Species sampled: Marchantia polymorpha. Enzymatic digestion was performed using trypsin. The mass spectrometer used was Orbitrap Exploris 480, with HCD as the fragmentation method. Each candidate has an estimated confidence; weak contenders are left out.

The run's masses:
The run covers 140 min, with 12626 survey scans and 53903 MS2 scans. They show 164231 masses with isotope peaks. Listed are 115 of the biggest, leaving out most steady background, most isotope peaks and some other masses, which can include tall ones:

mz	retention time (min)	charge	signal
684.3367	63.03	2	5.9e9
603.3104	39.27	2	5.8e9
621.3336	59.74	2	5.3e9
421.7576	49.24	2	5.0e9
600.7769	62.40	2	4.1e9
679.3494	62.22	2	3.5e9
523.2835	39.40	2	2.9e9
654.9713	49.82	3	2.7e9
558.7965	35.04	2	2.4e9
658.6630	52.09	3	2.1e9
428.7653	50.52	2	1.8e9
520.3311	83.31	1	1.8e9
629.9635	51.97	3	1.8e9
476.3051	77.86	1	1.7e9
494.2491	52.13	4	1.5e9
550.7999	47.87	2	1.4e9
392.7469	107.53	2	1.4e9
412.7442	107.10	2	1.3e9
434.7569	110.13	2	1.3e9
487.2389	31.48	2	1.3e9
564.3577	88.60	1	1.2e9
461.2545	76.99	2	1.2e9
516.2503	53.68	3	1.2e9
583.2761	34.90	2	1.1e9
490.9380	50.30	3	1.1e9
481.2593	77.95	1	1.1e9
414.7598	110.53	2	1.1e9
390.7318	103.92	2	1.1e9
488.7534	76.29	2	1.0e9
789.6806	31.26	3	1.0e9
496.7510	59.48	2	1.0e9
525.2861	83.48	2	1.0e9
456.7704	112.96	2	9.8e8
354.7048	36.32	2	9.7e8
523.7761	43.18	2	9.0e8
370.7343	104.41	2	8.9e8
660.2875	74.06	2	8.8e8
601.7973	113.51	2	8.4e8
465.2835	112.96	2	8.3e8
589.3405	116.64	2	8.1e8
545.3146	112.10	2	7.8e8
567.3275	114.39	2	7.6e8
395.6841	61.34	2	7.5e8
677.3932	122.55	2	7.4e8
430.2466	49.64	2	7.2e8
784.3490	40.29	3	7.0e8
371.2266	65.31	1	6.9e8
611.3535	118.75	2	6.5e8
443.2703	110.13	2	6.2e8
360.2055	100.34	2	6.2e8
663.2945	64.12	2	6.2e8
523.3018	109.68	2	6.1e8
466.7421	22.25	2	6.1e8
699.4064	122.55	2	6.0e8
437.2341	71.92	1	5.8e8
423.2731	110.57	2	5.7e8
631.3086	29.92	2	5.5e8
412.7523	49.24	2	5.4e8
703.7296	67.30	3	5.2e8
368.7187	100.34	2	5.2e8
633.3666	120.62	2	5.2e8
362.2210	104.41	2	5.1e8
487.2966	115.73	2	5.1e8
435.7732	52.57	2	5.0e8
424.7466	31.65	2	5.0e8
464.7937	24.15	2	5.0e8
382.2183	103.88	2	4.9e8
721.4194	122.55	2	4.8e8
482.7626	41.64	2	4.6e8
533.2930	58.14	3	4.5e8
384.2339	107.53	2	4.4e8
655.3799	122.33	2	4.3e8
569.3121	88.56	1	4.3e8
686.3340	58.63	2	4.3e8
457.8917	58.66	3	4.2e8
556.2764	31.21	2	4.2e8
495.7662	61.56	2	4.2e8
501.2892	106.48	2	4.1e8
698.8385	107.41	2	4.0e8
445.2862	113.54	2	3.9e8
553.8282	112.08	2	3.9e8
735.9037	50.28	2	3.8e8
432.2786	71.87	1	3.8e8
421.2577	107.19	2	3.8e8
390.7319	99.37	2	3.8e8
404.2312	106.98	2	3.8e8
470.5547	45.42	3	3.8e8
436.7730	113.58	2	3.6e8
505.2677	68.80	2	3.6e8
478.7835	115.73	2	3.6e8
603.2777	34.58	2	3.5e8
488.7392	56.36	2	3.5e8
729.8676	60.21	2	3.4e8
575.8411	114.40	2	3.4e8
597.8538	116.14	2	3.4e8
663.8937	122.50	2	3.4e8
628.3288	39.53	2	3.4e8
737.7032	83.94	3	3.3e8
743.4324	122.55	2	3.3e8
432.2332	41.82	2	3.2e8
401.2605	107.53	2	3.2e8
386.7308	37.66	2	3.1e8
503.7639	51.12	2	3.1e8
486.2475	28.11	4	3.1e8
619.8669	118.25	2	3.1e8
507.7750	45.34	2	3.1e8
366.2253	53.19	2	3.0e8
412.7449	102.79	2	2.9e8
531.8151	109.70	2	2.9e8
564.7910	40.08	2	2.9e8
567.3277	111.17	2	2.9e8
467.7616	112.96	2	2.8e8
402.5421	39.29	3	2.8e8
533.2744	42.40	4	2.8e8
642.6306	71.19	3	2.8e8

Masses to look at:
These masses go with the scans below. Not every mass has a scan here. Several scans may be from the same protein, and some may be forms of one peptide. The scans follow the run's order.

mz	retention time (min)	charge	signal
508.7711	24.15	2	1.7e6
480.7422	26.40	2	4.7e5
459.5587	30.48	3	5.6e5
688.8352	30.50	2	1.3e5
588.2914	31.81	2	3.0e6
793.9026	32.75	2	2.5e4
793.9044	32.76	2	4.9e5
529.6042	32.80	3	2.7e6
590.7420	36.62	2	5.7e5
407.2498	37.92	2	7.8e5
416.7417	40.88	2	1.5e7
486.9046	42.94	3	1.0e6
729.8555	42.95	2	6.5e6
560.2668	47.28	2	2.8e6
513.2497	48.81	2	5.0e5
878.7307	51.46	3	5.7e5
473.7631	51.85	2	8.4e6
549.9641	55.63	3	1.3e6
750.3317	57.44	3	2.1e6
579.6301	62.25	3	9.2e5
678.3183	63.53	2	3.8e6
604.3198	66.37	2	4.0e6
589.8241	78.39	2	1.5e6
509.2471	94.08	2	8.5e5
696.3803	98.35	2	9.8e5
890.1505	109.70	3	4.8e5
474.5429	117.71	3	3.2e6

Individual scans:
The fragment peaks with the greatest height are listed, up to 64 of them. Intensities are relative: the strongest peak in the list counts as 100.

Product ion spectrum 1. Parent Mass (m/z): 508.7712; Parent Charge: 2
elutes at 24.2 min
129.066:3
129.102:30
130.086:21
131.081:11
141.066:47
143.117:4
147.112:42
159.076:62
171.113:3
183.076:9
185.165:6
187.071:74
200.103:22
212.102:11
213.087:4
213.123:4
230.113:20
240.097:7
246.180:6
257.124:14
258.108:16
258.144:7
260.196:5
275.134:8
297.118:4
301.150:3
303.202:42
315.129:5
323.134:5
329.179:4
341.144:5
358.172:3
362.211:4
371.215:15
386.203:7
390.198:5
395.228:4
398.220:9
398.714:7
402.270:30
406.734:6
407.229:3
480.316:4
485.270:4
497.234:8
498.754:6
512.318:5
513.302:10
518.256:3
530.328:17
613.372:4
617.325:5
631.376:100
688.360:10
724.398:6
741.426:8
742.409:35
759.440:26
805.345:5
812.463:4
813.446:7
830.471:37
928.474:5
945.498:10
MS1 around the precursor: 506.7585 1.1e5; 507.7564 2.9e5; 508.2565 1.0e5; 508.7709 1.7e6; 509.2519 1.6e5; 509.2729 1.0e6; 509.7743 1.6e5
Fragment matches:
147.112 y1 +K
246.180 y2 +V
303.202 y3 +G
402.270 y4 +V
530.328 y5 +Q
631.376 y6 +T
759.440 y7 +Q
830.471 y8 +A
945.498 y9 +D
187.071 b2 +AD
258.108 b3 +A
129.102 y1-H2O
130.086 y1-NH3
513.302 y5-NH3
741.426 y7-H2O
742.409 y7-NH3
371.215 y7-H2O 2+
812.463 y8-H2O
813.446 y8-NH3
406.734 y8-H2O 2+
407.229 y8-NH3 2+
928.474 y9-NH3
240.097 b3-H2O
159.076 a2
230.113 a3
200.103 int. AQ
301.150 int. AQT
315.129 int. DAQ
329.179 int. TQV
358.172 int. QTQ
386.203 int. TQVG
Leading candidate: ADAQTQVGVK
Conf.: 0.99
Protein: Uncharacterized protein (AXG93_1962s1700, A0A176WF98)

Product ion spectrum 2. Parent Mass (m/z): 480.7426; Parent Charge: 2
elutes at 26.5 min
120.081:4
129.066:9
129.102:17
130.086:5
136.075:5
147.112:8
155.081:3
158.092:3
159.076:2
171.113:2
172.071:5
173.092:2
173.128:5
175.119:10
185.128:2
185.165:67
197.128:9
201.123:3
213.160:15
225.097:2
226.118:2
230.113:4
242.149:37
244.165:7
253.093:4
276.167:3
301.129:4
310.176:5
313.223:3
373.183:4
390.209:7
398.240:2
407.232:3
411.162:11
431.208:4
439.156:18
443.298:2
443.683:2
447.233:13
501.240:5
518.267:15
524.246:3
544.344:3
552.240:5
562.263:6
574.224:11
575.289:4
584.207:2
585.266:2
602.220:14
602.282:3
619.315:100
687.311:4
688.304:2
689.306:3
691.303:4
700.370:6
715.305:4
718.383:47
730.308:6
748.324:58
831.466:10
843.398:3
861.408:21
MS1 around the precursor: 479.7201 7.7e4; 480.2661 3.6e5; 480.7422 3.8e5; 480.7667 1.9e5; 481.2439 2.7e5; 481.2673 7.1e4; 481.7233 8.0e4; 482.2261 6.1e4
Fragment matches:
147.112 y1 +K
310.176 y2 +Y
447.233 y3 +H
562.263 y4 +D
691.303 y5 +E
748.324 y6 +G
861.408 y7 +L
431.208 y7 2+
213.160 b2 +VL
129.102 y1-H2O
130.086 y1-NH3
730.308 y6-H2O
843.398 y7-H2O
185.165 a2
439.156 int. GEDH
136.075 Y immonium
Leading candidate: VLGEDHYK
Conf.: 0.99
Protein: ATP synthase subunit beta (AXG93_1502s1050, A0A176WFE7)

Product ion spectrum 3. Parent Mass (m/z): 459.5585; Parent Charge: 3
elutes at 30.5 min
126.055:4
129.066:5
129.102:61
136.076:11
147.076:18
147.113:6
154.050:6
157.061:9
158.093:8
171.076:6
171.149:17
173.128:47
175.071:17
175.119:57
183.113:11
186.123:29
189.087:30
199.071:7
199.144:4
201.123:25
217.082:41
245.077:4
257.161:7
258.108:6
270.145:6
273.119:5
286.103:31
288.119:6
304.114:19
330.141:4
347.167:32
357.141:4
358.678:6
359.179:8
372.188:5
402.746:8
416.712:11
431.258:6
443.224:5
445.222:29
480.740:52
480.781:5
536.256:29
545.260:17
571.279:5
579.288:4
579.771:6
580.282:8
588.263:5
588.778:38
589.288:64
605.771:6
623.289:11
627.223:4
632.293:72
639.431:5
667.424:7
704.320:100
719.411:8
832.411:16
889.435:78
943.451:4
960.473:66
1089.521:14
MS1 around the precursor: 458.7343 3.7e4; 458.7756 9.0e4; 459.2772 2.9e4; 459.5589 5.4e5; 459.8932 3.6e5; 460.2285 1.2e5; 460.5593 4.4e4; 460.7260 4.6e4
Fragment matches:
175.119 y1 +R
347.167 y3 +GD
589.288 y5 +EL
704.320 y6 +D
832.411 y7 +K
416.712 y7 2+
889.435 y8 +G
445.222 y8 2+
960.473 y9 +A
480.740 y9 2+
1089.521 y10 +E
588.778 y11 2+ +S
632.293 y12 2+ +S
201.123 b2 +IS
545.260 b6
158.093 y1-NH3
273.119 y2-NH3
330.141 y3-NH3
443.224 y4-NH3
571.279 y5-H2O
943.451 y9-NH3
536.256 y10-H2O 2+
579.771 y11-H2O 2+
623.289 y12-H2O 2+
183.113 b2-H2O
270.145 b3-H2O
173.128 a2
129.066 int. AG
147.076 int. SS-CO
157.061 int. SS-H2O
175.071 int. SS
186.123 int. GK
189.087 int. SE-CO
199.071 int. SE-H2O
217.082 int. SE
245.077 int. DE
257.161 int. AGK
258.108 int. EAG
286.103 int. SSE-H2O
288.119 int. SEA
304.114 int. SSE
372.188 int. AGKD
Leading candidate: ISSEAGKDELGDR
Conf.: 0.99
Protein: Tr-type G domain-containing protein (AXG93_1054s1550, A0A176WMT1)

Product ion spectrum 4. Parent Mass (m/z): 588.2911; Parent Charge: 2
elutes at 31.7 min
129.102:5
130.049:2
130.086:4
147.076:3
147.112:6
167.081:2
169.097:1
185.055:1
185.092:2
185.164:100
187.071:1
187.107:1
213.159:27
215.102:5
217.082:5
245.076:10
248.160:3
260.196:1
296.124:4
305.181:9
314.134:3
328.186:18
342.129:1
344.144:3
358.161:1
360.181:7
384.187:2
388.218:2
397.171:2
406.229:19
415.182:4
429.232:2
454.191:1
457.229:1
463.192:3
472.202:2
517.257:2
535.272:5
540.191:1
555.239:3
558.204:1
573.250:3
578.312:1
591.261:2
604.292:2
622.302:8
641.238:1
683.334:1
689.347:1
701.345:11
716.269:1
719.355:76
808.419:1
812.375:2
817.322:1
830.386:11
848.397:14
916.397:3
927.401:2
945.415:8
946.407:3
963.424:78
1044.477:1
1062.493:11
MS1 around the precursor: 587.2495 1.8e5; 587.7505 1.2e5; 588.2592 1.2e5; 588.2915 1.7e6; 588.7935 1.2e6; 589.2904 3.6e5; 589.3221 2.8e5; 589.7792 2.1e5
Fragment matches:
147.112 y1 +K
248.160 y2 +T
305.181 y3 +G
406.229 y4 +T
535.272 y5 +E
622.302 y6 +S
719.355 y7 +P
360.181 y7 2+
848.397 y8 +E
963.424 y9 +D
1062.493 y10 +V
213.159 b2 +LV
328.186 b3 +D
457.229 b4 +E
129.102 y1-H2O
130.086 y1-NH3
388.218 y4-H2O
517.257 y5-H2O
604.292 y6-H2O
701.345 y7-H2O
830.386 y8-H2O
945.415 y9-H2O
1044.477 y10-H2O
185.164 a2
429.232 a4
167.081 int. PS-H2O
185.092 int. PS
187.107 int. VD-CO
215.102 int. VD
217.082 int. SE
245.076 int. DE
296.124 int. EPS-H2O
314.134 int. EPS
342.129 int. DEP
344.144 int. VDE
415.182 int. PSET
472.202 int. PSETG
573.250 int. PSETGT
Leading candidate: LVDEPSETGTK
Conf.: 0.99
Protein: Uncharacterized protein (Mp_3g01730, A0AAF6AWE8)

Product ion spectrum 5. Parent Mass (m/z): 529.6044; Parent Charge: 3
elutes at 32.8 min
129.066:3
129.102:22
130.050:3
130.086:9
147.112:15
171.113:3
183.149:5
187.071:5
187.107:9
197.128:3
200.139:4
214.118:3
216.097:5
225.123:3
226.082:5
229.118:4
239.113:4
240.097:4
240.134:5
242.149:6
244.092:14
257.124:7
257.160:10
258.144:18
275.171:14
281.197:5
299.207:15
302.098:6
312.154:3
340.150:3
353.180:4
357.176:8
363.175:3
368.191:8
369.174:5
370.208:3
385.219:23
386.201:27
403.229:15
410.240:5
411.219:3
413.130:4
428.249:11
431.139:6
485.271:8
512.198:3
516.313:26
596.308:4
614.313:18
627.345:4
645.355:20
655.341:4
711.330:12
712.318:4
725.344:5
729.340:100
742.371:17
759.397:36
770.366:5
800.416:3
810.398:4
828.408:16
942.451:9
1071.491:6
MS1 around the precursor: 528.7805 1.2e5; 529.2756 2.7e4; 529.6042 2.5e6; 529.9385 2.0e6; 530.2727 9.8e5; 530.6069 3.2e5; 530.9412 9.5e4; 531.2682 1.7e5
Fragment matches:
147.112 y1 +K
275.171 y2 +Q
403.229 y3 +Q
516.313 y4 +I
645.355 y5 +E
759.397 y6 +N
200.139 b2 +KA
299.207 b3 +V
428.249 b4 +E
485.271 b5 +G
614.313 b6 +E
729.340 b7 +D
828.408 b8 +V
942.451 b9 +N
1071.491 b10 +E
129.102 y1-H2O
130.086 y1-NH3
257.160 y2-H2O
258.144 y2-NH3
385.219 y3-H2O
386.201 y3-NH3
627.345 y5-H2O
742.371 y6-NH3
281.197 b3-H2O
410.240 b4-H2O
411.219 b4-NH3
596.308 b6-H2O
711.330 b7-H2O
712.318 b7-NH3
810.398 b8-H2O
800.416 a8
171.113 int. AV
187.071 int. EG
214.118 int. VN
216.097 int. NE-CO
226.082 int. NE-H2O
229.118 int. VE
242.149 int. IQ
244.092 int. NE
257.124 int. QQ
302.098 int. GED
357.176 int. NEI
370.208 int. IQQ
431.139 int. EGED
Leading candidate: KAVEGEDVNEIQQK
Conf.: 0.99
Protein: Uncharacterized protein (AXG93_1962s1700, A0A176WF98)

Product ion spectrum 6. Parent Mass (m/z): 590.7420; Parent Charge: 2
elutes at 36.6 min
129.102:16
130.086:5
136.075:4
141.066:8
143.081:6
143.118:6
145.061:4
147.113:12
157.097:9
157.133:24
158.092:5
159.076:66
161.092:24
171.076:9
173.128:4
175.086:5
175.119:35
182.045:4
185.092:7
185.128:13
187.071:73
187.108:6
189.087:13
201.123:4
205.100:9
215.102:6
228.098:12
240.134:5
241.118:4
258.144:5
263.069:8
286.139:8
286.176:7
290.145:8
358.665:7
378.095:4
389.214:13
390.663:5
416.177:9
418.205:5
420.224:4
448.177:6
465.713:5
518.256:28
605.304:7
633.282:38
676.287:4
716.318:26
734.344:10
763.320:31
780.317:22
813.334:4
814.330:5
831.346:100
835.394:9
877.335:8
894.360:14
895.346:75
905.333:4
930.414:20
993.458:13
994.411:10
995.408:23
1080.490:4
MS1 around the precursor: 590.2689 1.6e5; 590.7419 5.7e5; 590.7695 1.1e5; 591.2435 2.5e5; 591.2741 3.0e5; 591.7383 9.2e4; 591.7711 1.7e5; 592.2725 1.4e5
Fragment matches:
175.119 y1 +R
290.145 y2 +D
389.214 y3 +V
518.256 y4 +E
633.282 y5 +D
780.317 y6 +M[Oxidation]
390.663 y6 2+
895.346 y7 +D
448.177 y7 2+
994.411 y8 +V
187.071 b2 +DA
286.139 b3 +V
158.092 y1-NH3
716.318 y6-CH4SO
358.665 y6-CH4SO 2+
831.346 y7-CH4SO
877.335 y7-H2O
416.177 y7-CH4SO 2+
930.414 y8-CH4SO
159.076 a2
258.144 a3
187.108 int. VD-CO
215.102 int. VD
263.069 int. DM[Oxidation]
378.095 int. DM[Oxidation]D
Leading candidate: DAVDM[Oxidation]DEVDR
Conf.: 0.99
Protein: Protein kinase domain-containing protein (AXG93_2865s1050, A0A176W6P8)

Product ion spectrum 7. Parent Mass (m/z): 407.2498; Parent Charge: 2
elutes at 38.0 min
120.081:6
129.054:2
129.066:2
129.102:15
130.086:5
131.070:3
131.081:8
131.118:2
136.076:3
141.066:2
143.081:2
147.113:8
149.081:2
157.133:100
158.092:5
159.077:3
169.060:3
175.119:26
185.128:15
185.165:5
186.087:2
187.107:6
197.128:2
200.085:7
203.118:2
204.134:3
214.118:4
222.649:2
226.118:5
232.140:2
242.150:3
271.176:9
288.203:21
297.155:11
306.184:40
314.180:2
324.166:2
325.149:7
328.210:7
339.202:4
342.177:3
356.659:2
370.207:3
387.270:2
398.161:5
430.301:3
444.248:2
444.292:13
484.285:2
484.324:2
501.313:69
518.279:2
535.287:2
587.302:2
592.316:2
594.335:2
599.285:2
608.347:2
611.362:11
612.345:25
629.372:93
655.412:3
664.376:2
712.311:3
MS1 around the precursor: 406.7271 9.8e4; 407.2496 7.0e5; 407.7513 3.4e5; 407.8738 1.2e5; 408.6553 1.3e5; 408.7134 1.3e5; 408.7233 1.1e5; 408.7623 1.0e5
Fragment matches:
175.119 y1 +R
288.203 y2 +L
387.270 y3 +V
444.292 y4 +G
222.649 y4 2+
501.313 y5 +G
629.372 y6 +Q
185.128 b2 +AI
370.207 b4 +QG
158.092 y1-NH3
271.176 y2-NH3
484.285 y5-NH3
612.345 y6-NH3
157.133 a2
186.087 int. QG
214.118 int. GGV
242.150 int. IQ
342.177 int. QGGV
Leading candidate: AIQGGVLR
Conf.: 0.99
Protein: Uncharacterized protein (AXG93_1962s1700, A0A176WF98)

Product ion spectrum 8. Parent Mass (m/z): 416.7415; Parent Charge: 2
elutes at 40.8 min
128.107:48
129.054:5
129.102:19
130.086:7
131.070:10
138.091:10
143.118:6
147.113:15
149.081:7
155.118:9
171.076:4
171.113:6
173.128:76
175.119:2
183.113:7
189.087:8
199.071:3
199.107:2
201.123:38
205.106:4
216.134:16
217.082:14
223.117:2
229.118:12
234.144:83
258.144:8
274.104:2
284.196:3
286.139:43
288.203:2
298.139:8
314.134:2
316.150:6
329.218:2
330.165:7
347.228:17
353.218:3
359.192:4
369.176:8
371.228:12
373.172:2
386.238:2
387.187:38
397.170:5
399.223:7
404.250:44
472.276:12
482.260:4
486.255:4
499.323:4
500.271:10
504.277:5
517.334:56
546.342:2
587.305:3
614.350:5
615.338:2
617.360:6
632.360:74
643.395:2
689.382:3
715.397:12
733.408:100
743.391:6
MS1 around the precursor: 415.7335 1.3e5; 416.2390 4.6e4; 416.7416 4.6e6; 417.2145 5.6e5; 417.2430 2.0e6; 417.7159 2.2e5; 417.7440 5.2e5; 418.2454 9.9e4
Fragment matches:
147.113 y1 +K
234.144 y2 +S
347.228 y3 +I
404.250 y4 +G
517.334 y5 +L
632.360 y6 +D
733.408 y7 +T
201.123 b2 +VT
316.150 b3 +D
486.255 b5 +LG
129.102 y1-H2O
130.086 y1-NH3
216.134 y2-H2O
329.218 y3-H2O
386.238 y4-H2O
499.323 y5-H2O
614.350 y6-H2O
615.338 y6-NH3
715.397 y7-H2O
183.113 b2-H2O
298.139 b3-H2O
173.128 a2
143.118 int. LG-CO
171.113 int. LG
189.087 int. TD-CO
199.071 int. TD-H2O
217.082 int. TD
229.118 int. DL
258.144 int. GIS
284.196 int. LGI
286.139 int. DLG
330.165 int. TDL
371.228 int. LGIS
387.187 int. TDLG
399.223 int. DLGI
Leading candidate: VTDLGISK
Conf.: 0.99
Protein: Protein kinase domain-containing protein (AXG93_2865s1050, A0A176W6P8)

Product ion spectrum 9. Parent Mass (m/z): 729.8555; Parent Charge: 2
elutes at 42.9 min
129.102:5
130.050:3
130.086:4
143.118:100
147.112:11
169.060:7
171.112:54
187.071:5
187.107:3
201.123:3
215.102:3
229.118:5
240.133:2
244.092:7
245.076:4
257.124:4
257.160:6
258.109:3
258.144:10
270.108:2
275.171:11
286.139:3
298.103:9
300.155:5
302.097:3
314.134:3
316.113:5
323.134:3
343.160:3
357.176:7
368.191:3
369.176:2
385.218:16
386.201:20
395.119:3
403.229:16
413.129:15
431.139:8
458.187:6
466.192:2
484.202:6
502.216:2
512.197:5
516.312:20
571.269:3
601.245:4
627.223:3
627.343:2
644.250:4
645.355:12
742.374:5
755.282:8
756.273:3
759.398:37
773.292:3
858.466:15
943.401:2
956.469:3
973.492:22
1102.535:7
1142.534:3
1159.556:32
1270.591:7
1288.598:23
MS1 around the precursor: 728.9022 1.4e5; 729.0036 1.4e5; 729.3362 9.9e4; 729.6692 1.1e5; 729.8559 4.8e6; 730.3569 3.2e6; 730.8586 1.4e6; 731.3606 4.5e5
Relative to scan 5, the neutral mass is about 128.09 Da lighter. Recurring here: scan 5's y1, y2, y3, y4, y5 and y6. Moved by the same mass: that scan's b3 to 171.112 (b2 here), b4 to 300.155 (b3 here), b5 to 357.176 (b4 here), b7 to 601.245 (b6 here), b10 to 943.401 (b9 here).
Fragment matches:
147.112 y1 +K
275.171 y2 +Q
403.229 y3 +Q
516.312 y4 +I
645.355 y5 +E
759.398 y6 +N
858.466 y7 +V
973.492 y8 +D
1102.535 y9 +E
1159.556 y10 +G
1288.598 y11 +E
171.112 b2 +AV
300.155 b3 +E
357.176 b4 +G
601.245 b6 +ED
943.401 b9 +VNE
129.102 y1-H2O
130.086 y1-NH3
257.160 y2-H2O
258.144 y2-NH3
385.218 y3-H2O
386.201 y3-NH3
627.343 y5-H2O
742.374 y6-NH3
956.469 y8-NH3
1142.534 y10-NH3
1270.591 y11-H2O
143.118 a2
169.060 int. EG-H2O
187.071 int. EG
187.107 int. DV-CO
201.123 int. VE-CO
215.102 int. DV
229.118 int. VE
244.092 int. NE
245.076 int. ED
257.124 int. QQ
286.139 int. VEG
298.103 int. EGE-H2O
302.097 int. GED
316.113 int. EGE
343.160 int. VNE
431.139 int. EGED
458.187 int. EDVN
Leading candidate: AVEGEDVNEIQQK
Conf.: 0.99
Protein: Uncharacterized protein (AXG93_1962s1700, A0A176WF98)

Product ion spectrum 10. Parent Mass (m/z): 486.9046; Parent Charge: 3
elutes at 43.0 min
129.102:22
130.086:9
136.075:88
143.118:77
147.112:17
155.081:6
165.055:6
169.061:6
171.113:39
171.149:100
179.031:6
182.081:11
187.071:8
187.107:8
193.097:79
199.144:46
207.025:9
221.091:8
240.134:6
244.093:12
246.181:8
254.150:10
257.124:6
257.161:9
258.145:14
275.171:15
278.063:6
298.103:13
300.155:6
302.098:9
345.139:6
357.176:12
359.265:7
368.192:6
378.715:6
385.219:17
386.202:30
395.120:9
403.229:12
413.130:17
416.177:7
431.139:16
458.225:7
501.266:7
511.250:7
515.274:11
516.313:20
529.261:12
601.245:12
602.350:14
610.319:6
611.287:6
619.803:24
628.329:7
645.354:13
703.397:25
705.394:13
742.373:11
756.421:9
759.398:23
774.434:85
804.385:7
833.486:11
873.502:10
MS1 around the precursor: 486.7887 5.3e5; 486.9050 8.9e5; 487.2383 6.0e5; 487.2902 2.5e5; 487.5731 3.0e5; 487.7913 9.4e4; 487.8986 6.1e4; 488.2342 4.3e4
Same neutral mass as scan 9, in a different charge state and at about the same time. Recurring here: that scan's b4, b6, y1, y2, y3, y4, y5 and y6.
Fragment matches:
147.112 y1 +K
275.171 y2 +Q
403.229 y3 +Q
516.313 y4 +I
645.354 y5 +E
759.398 y6 +N
171.113 b2 +AV
300.155 b3 +E
357.176 b4 +G
601.245 b6 +ED
129.102 y1-H2O
130.086 y1-NH3
257.161 y2-H2O
258.145 y2-NH3
385.219 y3-H2O
386.202 y3-NH3
628.329 y5-NH3
742.373 y6-NH3
143.118 a2
302.098 int. GED
431.139 int. EGED
Leading candidate: AVEGEDVNEIQQK
Conf.: 0.99
Protein: Uncharacterized protein (AXG93_1962s1700, A0A176WF98)
Further peaks fit a co-eluting peptide: VVATGADIVK, charge 2, m/z 486.79; its peaks: b2 199.144, y2 246.181, y3 359.265, y6 602.350, y7 703.397, y8 774.434, y9 873.502

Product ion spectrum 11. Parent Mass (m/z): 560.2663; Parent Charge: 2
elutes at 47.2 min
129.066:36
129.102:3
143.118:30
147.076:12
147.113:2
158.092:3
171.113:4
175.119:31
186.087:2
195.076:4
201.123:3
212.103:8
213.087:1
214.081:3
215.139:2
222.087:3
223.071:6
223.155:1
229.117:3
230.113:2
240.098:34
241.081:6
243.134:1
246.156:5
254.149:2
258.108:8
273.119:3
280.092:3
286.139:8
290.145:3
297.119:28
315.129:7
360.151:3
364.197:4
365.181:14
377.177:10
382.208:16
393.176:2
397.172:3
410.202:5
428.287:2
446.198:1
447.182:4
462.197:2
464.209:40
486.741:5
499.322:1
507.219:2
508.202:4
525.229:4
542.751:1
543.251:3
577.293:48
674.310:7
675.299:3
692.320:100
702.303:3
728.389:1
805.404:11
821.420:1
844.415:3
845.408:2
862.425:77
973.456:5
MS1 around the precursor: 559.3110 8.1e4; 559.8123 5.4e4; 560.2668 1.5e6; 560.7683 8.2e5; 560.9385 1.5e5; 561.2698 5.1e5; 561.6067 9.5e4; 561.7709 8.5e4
Fragment matches:
175.119 y1 +R
290.145 y2 +D
377.177 y3 +S
464.209 y4 +S
577.293 y5 +L
692.320 y6 +D
805.404 y7 +I
862.425 y8 +G
258.108 b2 +EQ
315.129 b3 +G
158.092 y1-NH3
273.119 y2-NH3
360.151 y3-NH3
446.198 y4-H2O
447.182 y4-NH3
674.310 y6-H2O
675.299 y6-NH3
844.415 y8-H2O
973.456 y9-NH3
486.741 y9-H2O 2+
240.098 b2-H2O
241.081 b2-NH3
297.119 b3-H2O
410.202 b4-H2O
525.229 b5-H2O
230.113 a2
143.118 int. GI-CO
171.113 int. GI
186.087 int. QG
201.123 int. LS
229.117 int. ID
286.139 int. GID
Leading candidate: EQGIDLSSDR
Conf.: 0.99
Protein: Uncharacterized protein (AXG93_1962s1700, A0A176WF98)

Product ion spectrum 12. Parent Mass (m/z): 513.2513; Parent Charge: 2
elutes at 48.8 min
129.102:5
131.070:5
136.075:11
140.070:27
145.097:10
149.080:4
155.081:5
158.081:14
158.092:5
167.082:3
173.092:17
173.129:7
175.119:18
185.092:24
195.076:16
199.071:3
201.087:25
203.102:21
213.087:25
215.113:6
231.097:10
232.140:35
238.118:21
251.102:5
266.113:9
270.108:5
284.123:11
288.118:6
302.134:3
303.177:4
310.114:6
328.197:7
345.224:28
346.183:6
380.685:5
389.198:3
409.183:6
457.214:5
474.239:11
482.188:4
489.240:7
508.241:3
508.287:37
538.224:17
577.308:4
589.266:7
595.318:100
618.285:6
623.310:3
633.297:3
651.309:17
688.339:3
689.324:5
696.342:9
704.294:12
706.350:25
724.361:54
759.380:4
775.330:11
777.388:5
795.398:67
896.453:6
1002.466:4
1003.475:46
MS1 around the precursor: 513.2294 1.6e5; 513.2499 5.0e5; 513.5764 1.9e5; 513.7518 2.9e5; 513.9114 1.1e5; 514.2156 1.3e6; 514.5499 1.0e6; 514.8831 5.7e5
Fragment matches:
175.119 y1 +R
232.140 y2 +G
345.224 y3 +L
508.287 y4 +Y
595.318 y5 +S
724.361 y6 +E
795.398 y7 +A
896.453 y8 +T
231.097 b2 +ET
302.134 b3 +A
158.092 y1-NH3
215.113 y2-NH3
328.197 y3-NH3
577.308 y5-H2O
706.350 y6-H2O
777.388 y7-H2O
389.198 y7-H2O 2+
213.087 b2-H2O
284.123 b3-H2O
203.102 a2
145.097 int. TA-CO
155.081 int. TA-H2O
173.092 int. TA
201.087 int. AE
251.102 int. SY
270.108 int. AES-H2O
288.118 int. AES
136.075 Y immonium
Leading candidate: ETAESYLGR
Conf.: 0.90
Protein: Uncharacterized protein (AXG93_1962s1700, A0A176WF98)

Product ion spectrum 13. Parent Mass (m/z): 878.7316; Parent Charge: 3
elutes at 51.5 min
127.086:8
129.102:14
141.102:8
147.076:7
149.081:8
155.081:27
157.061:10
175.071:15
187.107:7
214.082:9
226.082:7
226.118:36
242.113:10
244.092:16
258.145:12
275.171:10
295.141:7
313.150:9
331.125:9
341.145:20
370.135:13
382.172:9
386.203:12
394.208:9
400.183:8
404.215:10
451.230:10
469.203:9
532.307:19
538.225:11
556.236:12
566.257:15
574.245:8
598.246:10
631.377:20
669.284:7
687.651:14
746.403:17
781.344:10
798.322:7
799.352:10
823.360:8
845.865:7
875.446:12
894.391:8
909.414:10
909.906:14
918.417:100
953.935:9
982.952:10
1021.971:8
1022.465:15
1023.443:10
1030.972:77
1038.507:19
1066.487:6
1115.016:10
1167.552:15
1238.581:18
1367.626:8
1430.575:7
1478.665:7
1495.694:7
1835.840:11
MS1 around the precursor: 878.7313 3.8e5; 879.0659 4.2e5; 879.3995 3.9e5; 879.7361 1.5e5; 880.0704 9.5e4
Fragment matches:
275.171 y2 +QK
404.215 y3 +E
532.307 y4 +K
631.377 y5 +V
746.403 y6 +D
875.446 y7 +E
1038.507 y8 +Y
1167.552 y9 +E
1238.581 y10 +A
1367.626 y11 +E
1495.694 y12 +Q
1835.840 y16
918.417 y16 2+
953.935 y17 2+ +A
1030.972 y19 2+ +PG
1066.487 y20 2+ +A
1115.016 y21 2+ +P
175.071 b2 +SS
574.245 b7
799.352 b10 +PGA
129.102 y1-H2O
258.145 y2-NH3
386.203 y3-H2O
1478.665 y12-NH3
909.414 y16-H2O 2+
909.906 y16-NH3 2+
1021.971 y19-H2O 2+
1022.465 y19-NH3 2+
157.061 b2-H2O
244.092 b3-H2O
331.125 b4-H2O
556.236 b7-H2O
781.344 b10-H2O
147.076 a2
127.086 int. GP-CO
155.081 int. GP
226.118 int. GPA
242.113 int. SGP
313.150 int. SGPA
341.145 int. PGAD
394.208 int. PAPGA
451.230 int. PGAPGA
469.203 int. PGADQ
598.246 int. PGADQE
Leading candidate: SSSSGPAPGAPGADQEAEYEDVKEQK
Conf.: 0.99
Protein: Uncharacterized protein (AXG93_1962s1700, A0A176WF98)

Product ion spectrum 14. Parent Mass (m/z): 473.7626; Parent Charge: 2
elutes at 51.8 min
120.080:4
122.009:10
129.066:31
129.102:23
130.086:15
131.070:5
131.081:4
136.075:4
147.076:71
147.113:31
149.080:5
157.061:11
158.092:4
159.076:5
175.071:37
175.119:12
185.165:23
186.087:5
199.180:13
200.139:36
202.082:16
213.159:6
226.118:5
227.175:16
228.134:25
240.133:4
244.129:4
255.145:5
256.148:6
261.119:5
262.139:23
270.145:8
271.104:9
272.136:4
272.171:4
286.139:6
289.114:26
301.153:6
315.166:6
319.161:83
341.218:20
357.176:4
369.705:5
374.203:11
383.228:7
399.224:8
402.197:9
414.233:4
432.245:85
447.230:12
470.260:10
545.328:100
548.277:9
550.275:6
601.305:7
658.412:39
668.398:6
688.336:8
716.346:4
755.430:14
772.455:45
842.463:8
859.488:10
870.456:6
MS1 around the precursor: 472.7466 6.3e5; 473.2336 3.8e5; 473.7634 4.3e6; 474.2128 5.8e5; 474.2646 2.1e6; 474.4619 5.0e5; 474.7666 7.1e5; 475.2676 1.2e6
Fragment matches:
147.113 y1 +K
262.139 y2 +D
319.161 y3 +G
432.245 y4 +L
545.328 y5 +L
658.412 y6 +I
772.455 y7 +N
859.488 y8 +S
175.071 b2 +SS
289.114 b3 +N
402.197 b4 +I
129.102 y1-H2O
130.086 y1-NH3
244.129 y2-H2O
301.153 y3-H2O
414.233 y4-H2O
755.430 y7-NH3
842.463 y8-NH3
157.061 b2-H2O
271.104 b3-H2O
147.076 a2
261.119 a3
374.203 a4
199.180 int. IL-CO
200.139 int. NI-CO
202.082 int. SN
227.175 int. IL
228.134 int. NI
286.139 int. LGD
315.166 int. SNI
341.218 int. NIL
399.224 int. LLGD
Leading candidate: SSNILLGDK
Conf.: 0.99
Protein: Protein kinase domain-containing protein (AXG93_2865s1050, A0A176W6P8)

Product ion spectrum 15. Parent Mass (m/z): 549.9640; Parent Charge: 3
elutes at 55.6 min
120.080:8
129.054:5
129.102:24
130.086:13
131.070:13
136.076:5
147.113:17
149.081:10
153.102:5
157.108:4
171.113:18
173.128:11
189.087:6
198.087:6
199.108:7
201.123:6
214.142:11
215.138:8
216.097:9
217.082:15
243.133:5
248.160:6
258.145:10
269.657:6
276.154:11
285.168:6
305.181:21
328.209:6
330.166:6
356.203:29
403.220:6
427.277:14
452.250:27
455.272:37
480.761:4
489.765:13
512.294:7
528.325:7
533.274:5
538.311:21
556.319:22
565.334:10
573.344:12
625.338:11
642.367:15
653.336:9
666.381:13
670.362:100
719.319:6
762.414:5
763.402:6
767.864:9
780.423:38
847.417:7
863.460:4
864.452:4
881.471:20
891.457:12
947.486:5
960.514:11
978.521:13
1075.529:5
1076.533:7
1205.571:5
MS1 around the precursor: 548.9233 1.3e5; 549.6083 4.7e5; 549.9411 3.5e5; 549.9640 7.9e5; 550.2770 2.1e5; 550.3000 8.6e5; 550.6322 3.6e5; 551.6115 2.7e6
Fragment matches:
147.113 y1 +K
248.160 y2 +T
305.181 y3 +G
452.250 y4 +F
565.334 y5 +L
666.381 y6 +T
780.423 y7 +N
881.471 y8 +T
978.521 y9 +P
489.765 y9 2+
285.168 b2 +RQ
356.203 b3 +A
455.272 b4 +V
556.319 b5 +T
670.362 b6 +N
129.102 y1-H2O
130.086 y1-NH3
762.414 y7-H2O
763.402 y7-NH3
863.460 y8-H2O
864.452 y8-NH3
960.514 y9-H2O
480.761 y9-H2O 2+
538.311 b5-H2O
269.657 b5-H2O 2+
653.336 b6-NH3
533.274 b10-H2O 2+
328.209 a3
427.277 a4
528.325 a5
642.367 a6
171.113 int. AV
173.128 int. VT-CO
198.087 int. TN-H2O
199.108 int. PT
201.123 int. VT
215.138 int. TL
216.097 int. TN
120.080 F immonium
Leading candidate: RQAVTNPTNTLFGTK
Conf.: 0.99
Protein: Uncharacterized protein (AXG93_1962s1700, A0A176WF98)

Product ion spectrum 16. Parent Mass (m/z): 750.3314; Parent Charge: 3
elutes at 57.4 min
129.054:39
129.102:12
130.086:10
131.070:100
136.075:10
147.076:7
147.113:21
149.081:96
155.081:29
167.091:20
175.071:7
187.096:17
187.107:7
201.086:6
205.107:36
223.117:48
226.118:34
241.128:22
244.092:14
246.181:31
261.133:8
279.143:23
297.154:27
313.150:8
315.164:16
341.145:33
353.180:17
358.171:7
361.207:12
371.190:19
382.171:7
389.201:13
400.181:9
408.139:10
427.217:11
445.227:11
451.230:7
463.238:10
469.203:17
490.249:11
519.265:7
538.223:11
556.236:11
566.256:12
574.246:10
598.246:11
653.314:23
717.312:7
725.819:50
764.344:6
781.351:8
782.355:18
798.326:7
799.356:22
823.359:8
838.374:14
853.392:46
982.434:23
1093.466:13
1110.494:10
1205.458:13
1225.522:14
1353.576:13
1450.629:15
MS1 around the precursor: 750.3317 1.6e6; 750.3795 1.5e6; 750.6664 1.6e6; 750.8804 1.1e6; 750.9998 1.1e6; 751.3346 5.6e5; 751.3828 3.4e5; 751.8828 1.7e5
Compared with scan 13, this peptide measures about 385.20 Da lighter. Shared peaks include scan 13's b2, b7 and b10. Shifted by that mass: scan 13's y5 to 246.181 (y2 here), y6 to 361.207 (y3 here), y7 to 490.249 (y4 here), y8 to 653.314 (y5 here), y9 to 782.355 (y6 here).
Fragment matches:
147.113 y1 +K
246.181 y2 +V
361.207 y3 +D
490.249 y4 +E
653.314 y5 +Y
782.355 y6 +E
853.392 y7 +A
982.434 y8 +E
1110.494 y9 +Q
1225.522 y10 +D
1353.576 y12 +GA
1450.629 y13 +P
725.819 y13 2+
838.374 y16 2+ +PGA
175.071 b2 +SS
574.246 b7
799.356 b10 +PGA
129.102 y1-H2O
130.086 y1-NH3
764.344 y6-H2O
1093.466 y9-NH3
717.312 y13-NH3 2+
244.092 b3-H2O
556.236 b7-H2O
781.351 b10-H2O
147.076 a2
226.118 int. GPA
297.154 int. APGA
313.150 int. SGPA
341.145 int. PGAD
408.139 int. YED
451.230 int. PGAPGA
469.203 int. PGADQ
598.246 int. PGADQE
136.075 Y immonium
Leading candidate: SSSSGPAPGAPGADQEAEYEDVK
Conf.: 0.99
Protein: Uncharacterized protein (AXG93_1962s1700, A0A176WF98)

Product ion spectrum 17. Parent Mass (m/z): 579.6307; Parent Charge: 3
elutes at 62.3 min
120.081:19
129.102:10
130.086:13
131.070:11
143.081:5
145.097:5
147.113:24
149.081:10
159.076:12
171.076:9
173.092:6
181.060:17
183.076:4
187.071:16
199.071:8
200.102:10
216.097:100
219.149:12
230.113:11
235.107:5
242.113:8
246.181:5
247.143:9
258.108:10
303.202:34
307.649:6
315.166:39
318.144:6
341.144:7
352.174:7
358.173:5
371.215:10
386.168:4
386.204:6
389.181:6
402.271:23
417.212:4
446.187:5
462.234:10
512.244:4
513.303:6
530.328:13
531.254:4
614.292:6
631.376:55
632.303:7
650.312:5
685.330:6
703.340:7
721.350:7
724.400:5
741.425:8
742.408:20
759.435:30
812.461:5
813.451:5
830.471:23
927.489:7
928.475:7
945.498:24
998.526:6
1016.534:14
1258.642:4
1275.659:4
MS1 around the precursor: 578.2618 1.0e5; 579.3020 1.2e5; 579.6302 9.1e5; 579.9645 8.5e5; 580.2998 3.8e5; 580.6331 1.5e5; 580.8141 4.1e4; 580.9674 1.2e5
Against scan 1, this peptide measures about 720.34 Da heavier. Recurring here: scan 1's y2, y3, y4, y5, y6, y7, y8 and y9.
Fragment matches:
147.113 y1 +K
246.181 y2 +V
303.202 y3 +G
402.271 y4 +V
530.328 y5 +Q
631.376 y6 +T
759.435 y7 +Q
830.471 y8 +A
945.498 y9 +D
1016.534 y10 +A
1275.659 y13 +STA
216.097 b2 +SQ
315.166 b3 +V
462.234 b4 +F
650.312 b6 +ST
721.350 b7 +A
129.102 y1-H2O
130.086 y1-NH3
513.303 y5-NH3
741.425 y7-H2O
742.408 y7-NH3
371.215 y7-H2O 2+
812.461 y8-H2O
813.451 y8-NH3
927.489 y9-H2O
928.475 y9-NH3
998.526 y10-H2O
199.071 b2-NH3
531.254 b5-H2O
632.303 b6-H2O
703.340 b7-H2O
143.081 int. AA
145.097 int. TA-CO
159.076 int. AD-CO
173.092 int. TA
187.071 int. AD
200.102 int. AQ
219.149 int. VF-CO
230.113 int. QT
235.107 int. FS
247.143 int. VF
258.108 int. AAD
358.173 int. QTQ
386.168 int. ADAQ
386.204 int. TQVG
120.081 F immonium
Leading candidate: SQVFSTAADAQTQVGVK
Conf.: 0.99
Protein: Uncharacterized protein (AXG93_1962s1700, A0A176WF98)

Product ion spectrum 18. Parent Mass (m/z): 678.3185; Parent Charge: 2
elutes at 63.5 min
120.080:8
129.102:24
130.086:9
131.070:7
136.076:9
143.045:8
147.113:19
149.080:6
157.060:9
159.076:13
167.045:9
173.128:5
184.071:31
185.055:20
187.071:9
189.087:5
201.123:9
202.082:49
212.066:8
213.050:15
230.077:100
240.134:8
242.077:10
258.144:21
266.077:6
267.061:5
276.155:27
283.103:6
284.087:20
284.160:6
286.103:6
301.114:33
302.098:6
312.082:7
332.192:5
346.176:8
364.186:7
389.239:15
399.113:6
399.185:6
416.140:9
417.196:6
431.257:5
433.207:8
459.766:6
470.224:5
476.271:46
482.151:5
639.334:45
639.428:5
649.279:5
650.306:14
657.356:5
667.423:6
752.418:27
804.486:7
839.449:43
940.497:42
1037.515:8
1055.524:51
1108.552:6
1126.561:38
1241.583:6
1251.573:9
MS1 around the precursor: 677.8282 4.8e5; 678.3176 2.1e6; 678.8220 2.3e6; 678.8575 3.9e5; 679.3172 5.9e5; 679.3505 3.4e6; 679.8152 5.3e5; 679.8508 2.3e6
Fragment matches:
147.113 y1 +K
276.155 y2 +E
389.239 y3 +I
476.271 y4 +S
639.334 y5 +Y
752.418 y6 +L
839.449 y7 +S
940.497 y8 +T
1055.524 y9 +D
1126.561 y10 +A
1241.583 y11 +D
230.077 b2 +ND
301.114 b3 +A
416.140 b4 +D
129.102 y1-H2O
130.086 y1-NH3
258.144 y2-H2O
1037.515 y9-H2O
1108.552 y10-H2O
212.066 b2-H2O
213.050 b2-NH3
283.103 b3-H2O
284.087 b3-NH3
399.113 b4-NH3
202.082 a2
159.076 int. DA-CO
173.128 int. SL-CO
187.071 int. DA
189.087 int. TS
201.123 int. SL
302.098 int. DAD
346.176 int. SLY-H2O
364.186 int. SLY
417.196 int. DTSL
136.076 Y immonium
Leading candidate: NDADTSLYSIEK
Conf.: 0.99
Protein: Uncharacterized protein (AXG93_1962s1700, A0A176WF98)

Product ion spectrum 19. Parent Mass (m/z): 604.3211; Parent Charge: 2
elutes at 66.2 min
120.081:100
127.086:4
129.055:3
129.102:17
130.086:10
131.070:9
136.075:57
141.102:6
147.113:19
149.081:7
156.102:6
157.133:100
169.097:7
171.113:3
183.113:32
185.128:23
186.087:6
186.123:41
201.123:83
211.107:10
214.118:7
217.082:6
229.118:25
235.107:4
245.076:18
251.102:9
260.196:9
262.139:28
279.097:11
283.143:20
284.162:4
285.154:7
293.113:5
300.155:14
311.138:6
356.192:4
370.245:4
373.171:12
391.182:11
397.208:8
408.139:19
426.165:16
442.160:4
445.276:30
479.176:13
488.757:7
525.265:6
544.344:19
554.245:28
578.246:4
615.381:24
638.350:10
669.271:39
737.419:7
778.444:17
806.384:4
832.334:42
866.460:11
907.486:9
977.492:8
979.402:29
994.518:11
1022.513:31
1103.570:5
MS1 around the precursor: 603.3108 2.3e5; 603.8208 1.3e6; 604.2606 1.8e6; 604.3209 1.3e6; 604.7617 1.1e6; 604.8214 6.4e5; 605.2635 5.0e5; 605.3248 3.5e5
Fragment matches:
147.113 y1 +K
397.208 y3 +SY
525.265 y4 +Q
638.350 y5 +L
737.419 y6 +V
866.460 y7 +E
994.518 y8 +Q
214.118 b2 +NV
129.102 y1-H2O
130.086 y1-NH3
977.492 y8-NH3
488.757 y8-H2O 2+
186.123 a2
136.075 Y immonium
Leading candidate: NVQEVLQSYK
Conf.: 0.99
Protein: ATP synthase subunit beta (AXG93_1502s1050, A0A176WFE7)
Further peaks fit a co-eluting peptide: EVFYDYEDK, charge 2, m/z 604.26; its peaks: b2 229.118, y2 262.139, y3 391.182, y4 554.245, y5 669.271, y6 832.334, y7 979.402

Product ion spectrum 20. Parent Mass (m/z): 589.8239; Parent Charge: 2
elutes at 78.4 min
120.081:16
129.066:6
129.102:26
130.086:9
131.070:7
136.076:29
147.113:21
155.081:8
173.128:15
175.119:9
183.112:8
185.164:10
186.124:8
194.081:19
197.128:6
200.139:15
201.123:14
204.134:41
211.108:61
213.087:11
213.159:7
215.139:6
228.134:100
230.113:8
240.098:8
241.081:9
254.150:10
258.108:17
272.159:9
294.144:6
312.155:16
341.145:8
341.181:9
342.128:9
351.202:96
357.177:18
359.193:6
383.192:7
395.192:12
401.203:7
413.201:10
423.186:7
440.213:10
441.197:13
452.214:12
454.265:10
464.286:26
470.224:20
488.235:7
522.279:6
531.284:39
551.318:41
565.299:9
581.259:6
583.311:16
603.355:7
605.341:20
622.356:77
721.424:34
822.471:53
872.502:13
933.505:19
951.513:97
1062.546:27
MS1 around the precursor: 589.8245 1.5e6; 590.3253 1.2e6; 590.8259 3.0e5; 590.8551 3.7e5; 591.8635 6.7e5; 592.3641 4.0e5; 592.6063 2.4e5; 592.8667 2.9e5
Fragment matches:
147.113 y1 +K
204.134 y2 +G
351.202 y3 +F
464.286 y4 +I
551.318 y5 +S
622.356 y6 +A
721.424 y7 +V
822.471 y8 +T
951.513 y9 +E
228.134 b2 +VQ
357.177 b3 +E
129.102 y1-H2O
130.086 y1-NH3
186.124 y2-H2O
933.505 y9-H2O
1062.546 y10-NH3
531.284 y10-H2O 2+
211.108 b2-NH3
440.213 b4-H2O
441.197 b4-NH3
200.139 a2
173.128 int. TV-CO
183.112 int. TV-H2O
201.123 int. TV
230.113 int. QE-CO
240.098 int. QE-H2O
254.150 int. TVA-H2O
258.108 int. QE
272.159 int. TVA
359.193 int. TVAS
401.203 int. ETVA
120.081 F immonium
Leading candidate: VQETVASIFGK
Conf.: 0.99
Protein: Uncharacterized protein (AXG93_1962s1700, A0A176WF98)

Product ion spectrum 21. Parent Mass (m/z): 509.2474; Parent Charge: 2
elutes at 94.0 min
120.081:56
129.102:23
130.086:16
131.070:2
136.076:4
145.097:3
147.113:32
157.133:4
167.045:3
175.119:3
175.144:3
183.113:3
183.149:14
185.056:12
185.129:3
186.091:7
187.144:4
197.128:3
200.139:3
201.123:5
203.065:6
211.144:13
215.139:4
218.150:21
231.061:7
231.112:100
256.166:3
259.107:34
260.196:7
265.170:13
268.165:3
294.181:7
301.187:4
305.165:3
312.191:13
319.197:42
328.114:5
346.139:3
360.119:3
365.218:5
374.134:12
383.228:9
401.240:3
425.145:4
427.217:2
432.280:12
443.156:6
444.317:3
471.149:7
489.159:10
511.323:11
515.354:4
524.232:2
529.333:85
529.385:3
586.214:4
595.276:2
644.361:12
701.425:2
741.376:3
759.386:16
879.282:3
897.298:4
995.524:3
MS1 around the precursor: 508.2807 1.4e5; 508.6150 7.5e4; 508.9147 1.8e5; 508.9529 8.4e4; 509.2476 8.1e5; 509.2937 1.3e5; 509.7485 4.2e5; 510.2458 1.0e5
Fragment matches:
147.113 y1 +K
218.150 y2 +A
319.197 y3 +T
432.280 y4 +L
529.333 y5 +P
265.170 y5 2+
644.361 y6 +D
759.386 y7 +D
259.107 b2 +[Gln->pyro-Glu]-QF
374.134 b3 +D
489.159 b4 +D
586.214 b5 +P
129.102 y1-H2O
130.086 y1-NH3
200.139 y2-H2O
201.123 y2-NH3
301.187 y3-H2O
511.323 y5-H2O
256.166 y5-H2O 2+
741.376 y7-H2O
471.149 b4-H2O
231.112 a2
346.139 a3
183.149 int. PL-CO
187.144 int. LT-CO
197.128 int. LT-H2O
203.065 int. DD-CO
211.144 int. PL
215.139 int. LT
231.061 int. DD
294.181 int. PLT-H2O
312.191 int. PLT
328.114 int. DDP
383.228 int. PLTA
427.217 int. DPLT
120.081 F immonium
Leading candidate: [Gln->pyro-Glu]-QFDDPLTAK
Conf.: 0.99
Protein: Uncharacterized protein (AXG93_1962s1700, A0A176WF98)

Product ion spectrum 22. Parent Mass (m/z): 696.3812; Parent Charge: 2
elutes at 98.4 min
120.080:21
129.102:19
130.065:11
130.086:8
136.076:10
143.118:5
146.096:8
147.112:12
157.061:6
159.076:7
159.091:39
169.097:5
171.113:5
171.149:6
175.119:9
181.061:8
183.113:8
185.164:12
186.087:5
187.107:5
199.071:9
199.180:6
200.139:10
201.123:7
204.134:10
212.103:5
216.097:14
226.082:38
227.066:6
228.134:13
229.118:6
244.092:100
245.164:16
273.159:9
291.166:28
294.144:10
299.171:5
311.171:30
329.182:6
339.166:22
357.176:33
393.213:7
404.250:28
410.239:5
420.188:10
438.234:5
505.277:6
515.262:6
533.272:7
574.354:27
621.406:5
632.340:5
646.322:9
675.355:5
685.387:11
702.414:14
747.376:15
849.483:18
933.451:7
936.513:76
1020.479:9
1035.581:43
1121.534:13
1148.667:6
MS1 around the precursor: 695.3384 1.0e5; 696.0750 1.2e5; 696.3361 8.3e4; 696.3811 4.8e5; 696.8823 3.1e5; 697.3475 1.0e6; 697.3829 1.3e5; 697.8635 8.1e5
Fragment matches:
147.112 y1 +K
204.134 y2 +G
291.166 y3 +S
404.250 y4 +L
574.354 y6 +GI
702.414 y7 +Q
849.483 y8 +F
936.513 y9 +S
1035.581 y10 +V
1148.667 y11 +I
244.092 b2 +EN
357.176 b3 +I
129.102 y1-H2O
130.086 y1-NH3
187.107 y2-NH3
273.159 y3-H2O
685.387 y7-NH3
226.082 b2-H2O
227.066 b2-NH3
339.166 b3-H2O
438.234 b4-H2O
216.097 a2
329.182 a3
143.118 int. GI-CO
171.113 int. GI
183.113 int. LS-H2O
186.087 int. QG
200.139 int. NI-CO
201.123 int. LS
228.134 int. NI
299.171 int. QGI
420.188 int. SFQG
120.080 F immonium
Leading candidate: ENIVSFQGILSGK
Conf.: 0.99
Protein: ATP synthase subunit beta (AXG93_1502s1050, A0A176WFE7)

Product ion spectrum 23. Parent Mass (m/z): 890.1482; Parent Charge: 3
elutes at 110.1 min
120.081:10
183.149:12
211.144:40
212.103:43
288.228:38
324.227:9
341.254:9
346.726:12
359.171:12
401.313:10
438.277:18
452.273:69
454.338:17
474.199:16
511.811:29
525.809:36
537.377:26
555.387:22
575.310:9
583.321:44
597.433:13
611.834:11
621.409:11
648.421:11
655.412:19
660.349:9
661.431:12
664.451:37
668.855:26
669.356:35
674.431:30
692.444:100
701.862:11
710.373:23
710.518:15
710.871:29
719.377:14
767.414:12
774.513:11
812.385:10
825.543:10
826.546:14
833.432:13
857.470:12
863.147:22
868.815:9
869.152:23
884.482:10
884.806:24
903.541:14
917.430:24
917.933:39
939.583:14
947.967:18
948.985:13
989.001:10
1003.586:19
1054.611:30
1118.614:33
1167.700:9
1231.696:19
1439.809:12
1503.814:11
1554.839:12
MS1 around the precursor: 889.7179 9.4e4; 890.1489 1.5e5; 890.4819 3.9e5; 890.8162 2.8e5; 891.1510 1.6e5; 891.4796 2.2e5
Fragment matches: none
Leading candidate: no reliable match

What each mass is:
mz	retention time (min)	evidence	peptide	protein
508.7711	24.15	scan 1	ADAQTQVGVK	Uncharacterized protein (A0A176WF98)
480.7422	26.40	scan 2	VLGEDHYK	ATP synthase subunit beta (A0A176WFE7)
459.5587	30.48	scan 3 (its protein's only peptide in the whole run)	ISSEAGKDELGDR	Tr-type G domain-containing protein (A0A176WMT1) (rests on one peptide)
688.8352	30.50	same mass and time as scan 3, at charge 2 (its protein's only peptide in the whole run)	ISSEAGKDELGDR	Tr-type G domain-containing protein (A0A176WMT1) (rests on one peptide)
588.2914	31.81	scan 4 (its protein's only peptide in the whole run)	LVDEPSETGTK	Uncharacterized protein (A0AAF6AWE8) (rests on one peptide)
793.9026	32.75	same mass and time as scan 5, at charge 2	KAVEGEDVNEIQQK	Uncharacterized protein (A0A176WF98)
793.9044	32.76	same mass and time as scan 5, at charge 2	KAVEGEDVNEIQQK	Uncharacterized protein (A0A176WF98)
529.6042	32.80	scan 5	KAVEGEDVNEIQQK	Uncharacterized protein (A0A176WF98)
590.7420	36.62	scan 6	DAVDM[Oxidation]DEVDR	Protein kinase domain-containing protein (A0A176W6P8)
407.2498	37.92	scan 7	AIQGGVLR	Uncharacterized protein (A0A176WF98)
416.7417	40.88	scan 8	VTDLGISK	Protein kinase domain-containing protein (A0A176W6P8)
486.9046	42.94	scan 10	AVEGEDVNEIQQK	Uncharacterized protein (A0A176WF98)
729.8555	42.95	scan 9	AVEGEDVNEIQQK	Uncharacterized protein (A0A176WF98)
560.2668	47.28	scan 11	EQGIDLSSDR	Uncharacterized protein (A0A176WF98)
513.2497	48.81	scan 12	ETAESYLGR	Uncharacterized protein (A0A176WF98)
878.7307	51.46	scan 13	SSSSGPAPGAPGADQEAEYEDVKEQK	Uncharacterized protein (A0A176WF98)
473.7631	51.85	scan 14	SSNILLGDK	Protein kinase domain-containing protein (A0A176W6P8)
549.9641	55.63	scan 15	RQAVTNPTNTLFGTK	Uncharacterized protein (A0A176WF98)
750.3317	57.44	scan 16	SSSSGPAPGAPGADQEAEYEDVK	Uncharacterized protein (A0A176WF98)
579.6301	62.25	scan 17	SQVFSTAADAQTQVGVK	Uncharacterized protein (A0A176WF98)
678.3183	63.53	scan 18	NDADTSLYSIEK	Uncharacterized protein (A0A176WF98)
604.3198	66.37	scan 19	NVQEVLQSYK	ATP synthase subunit beta (A0A176WFE7)
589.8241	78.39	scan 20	VQETVASIFGK	Uncharacterized protein (A0A176WF98)
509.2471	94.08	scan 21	[Gln->pyro-Glu]-QFDDPLTAK	Uncharacterized protein (A0A176WF98)
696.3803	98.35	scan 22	ENIVSFQGILSGK	ATP synthase subunit beta (A0A176WFE7)
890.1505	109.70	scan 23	unknown	-
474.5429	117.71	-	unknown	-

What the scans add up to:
- Scans 1, 5, 7, 9, 10, 11, 12, 13, 15, 16, 17, 18, 20 and 21: 13 peptides of Uncharacterized protein (AXG93_1962s1700, A0A176WF98). These scans cover residues 120-134, 140-148, 189-197, 305-314, 407-417, 434-441, 481-497, 595-606, 632-645 and 662-687 of its 690 residues.
- Scans 2, 19 and 22: 3 peptides of ATP synthase subunit beta (AXG93_1502s1050, A0A176WFE7). These scans cover residues 443-450, 454-463 and 517-529 of its 562 residues.
- Scans 6, 8 and 14: 3 peptides of Protein kinase domain-containing protein (AXG93_2865s1050, A0A176W6P8). These scans cover residues 718-726, 731-738 and 818-827 of its 940 residues.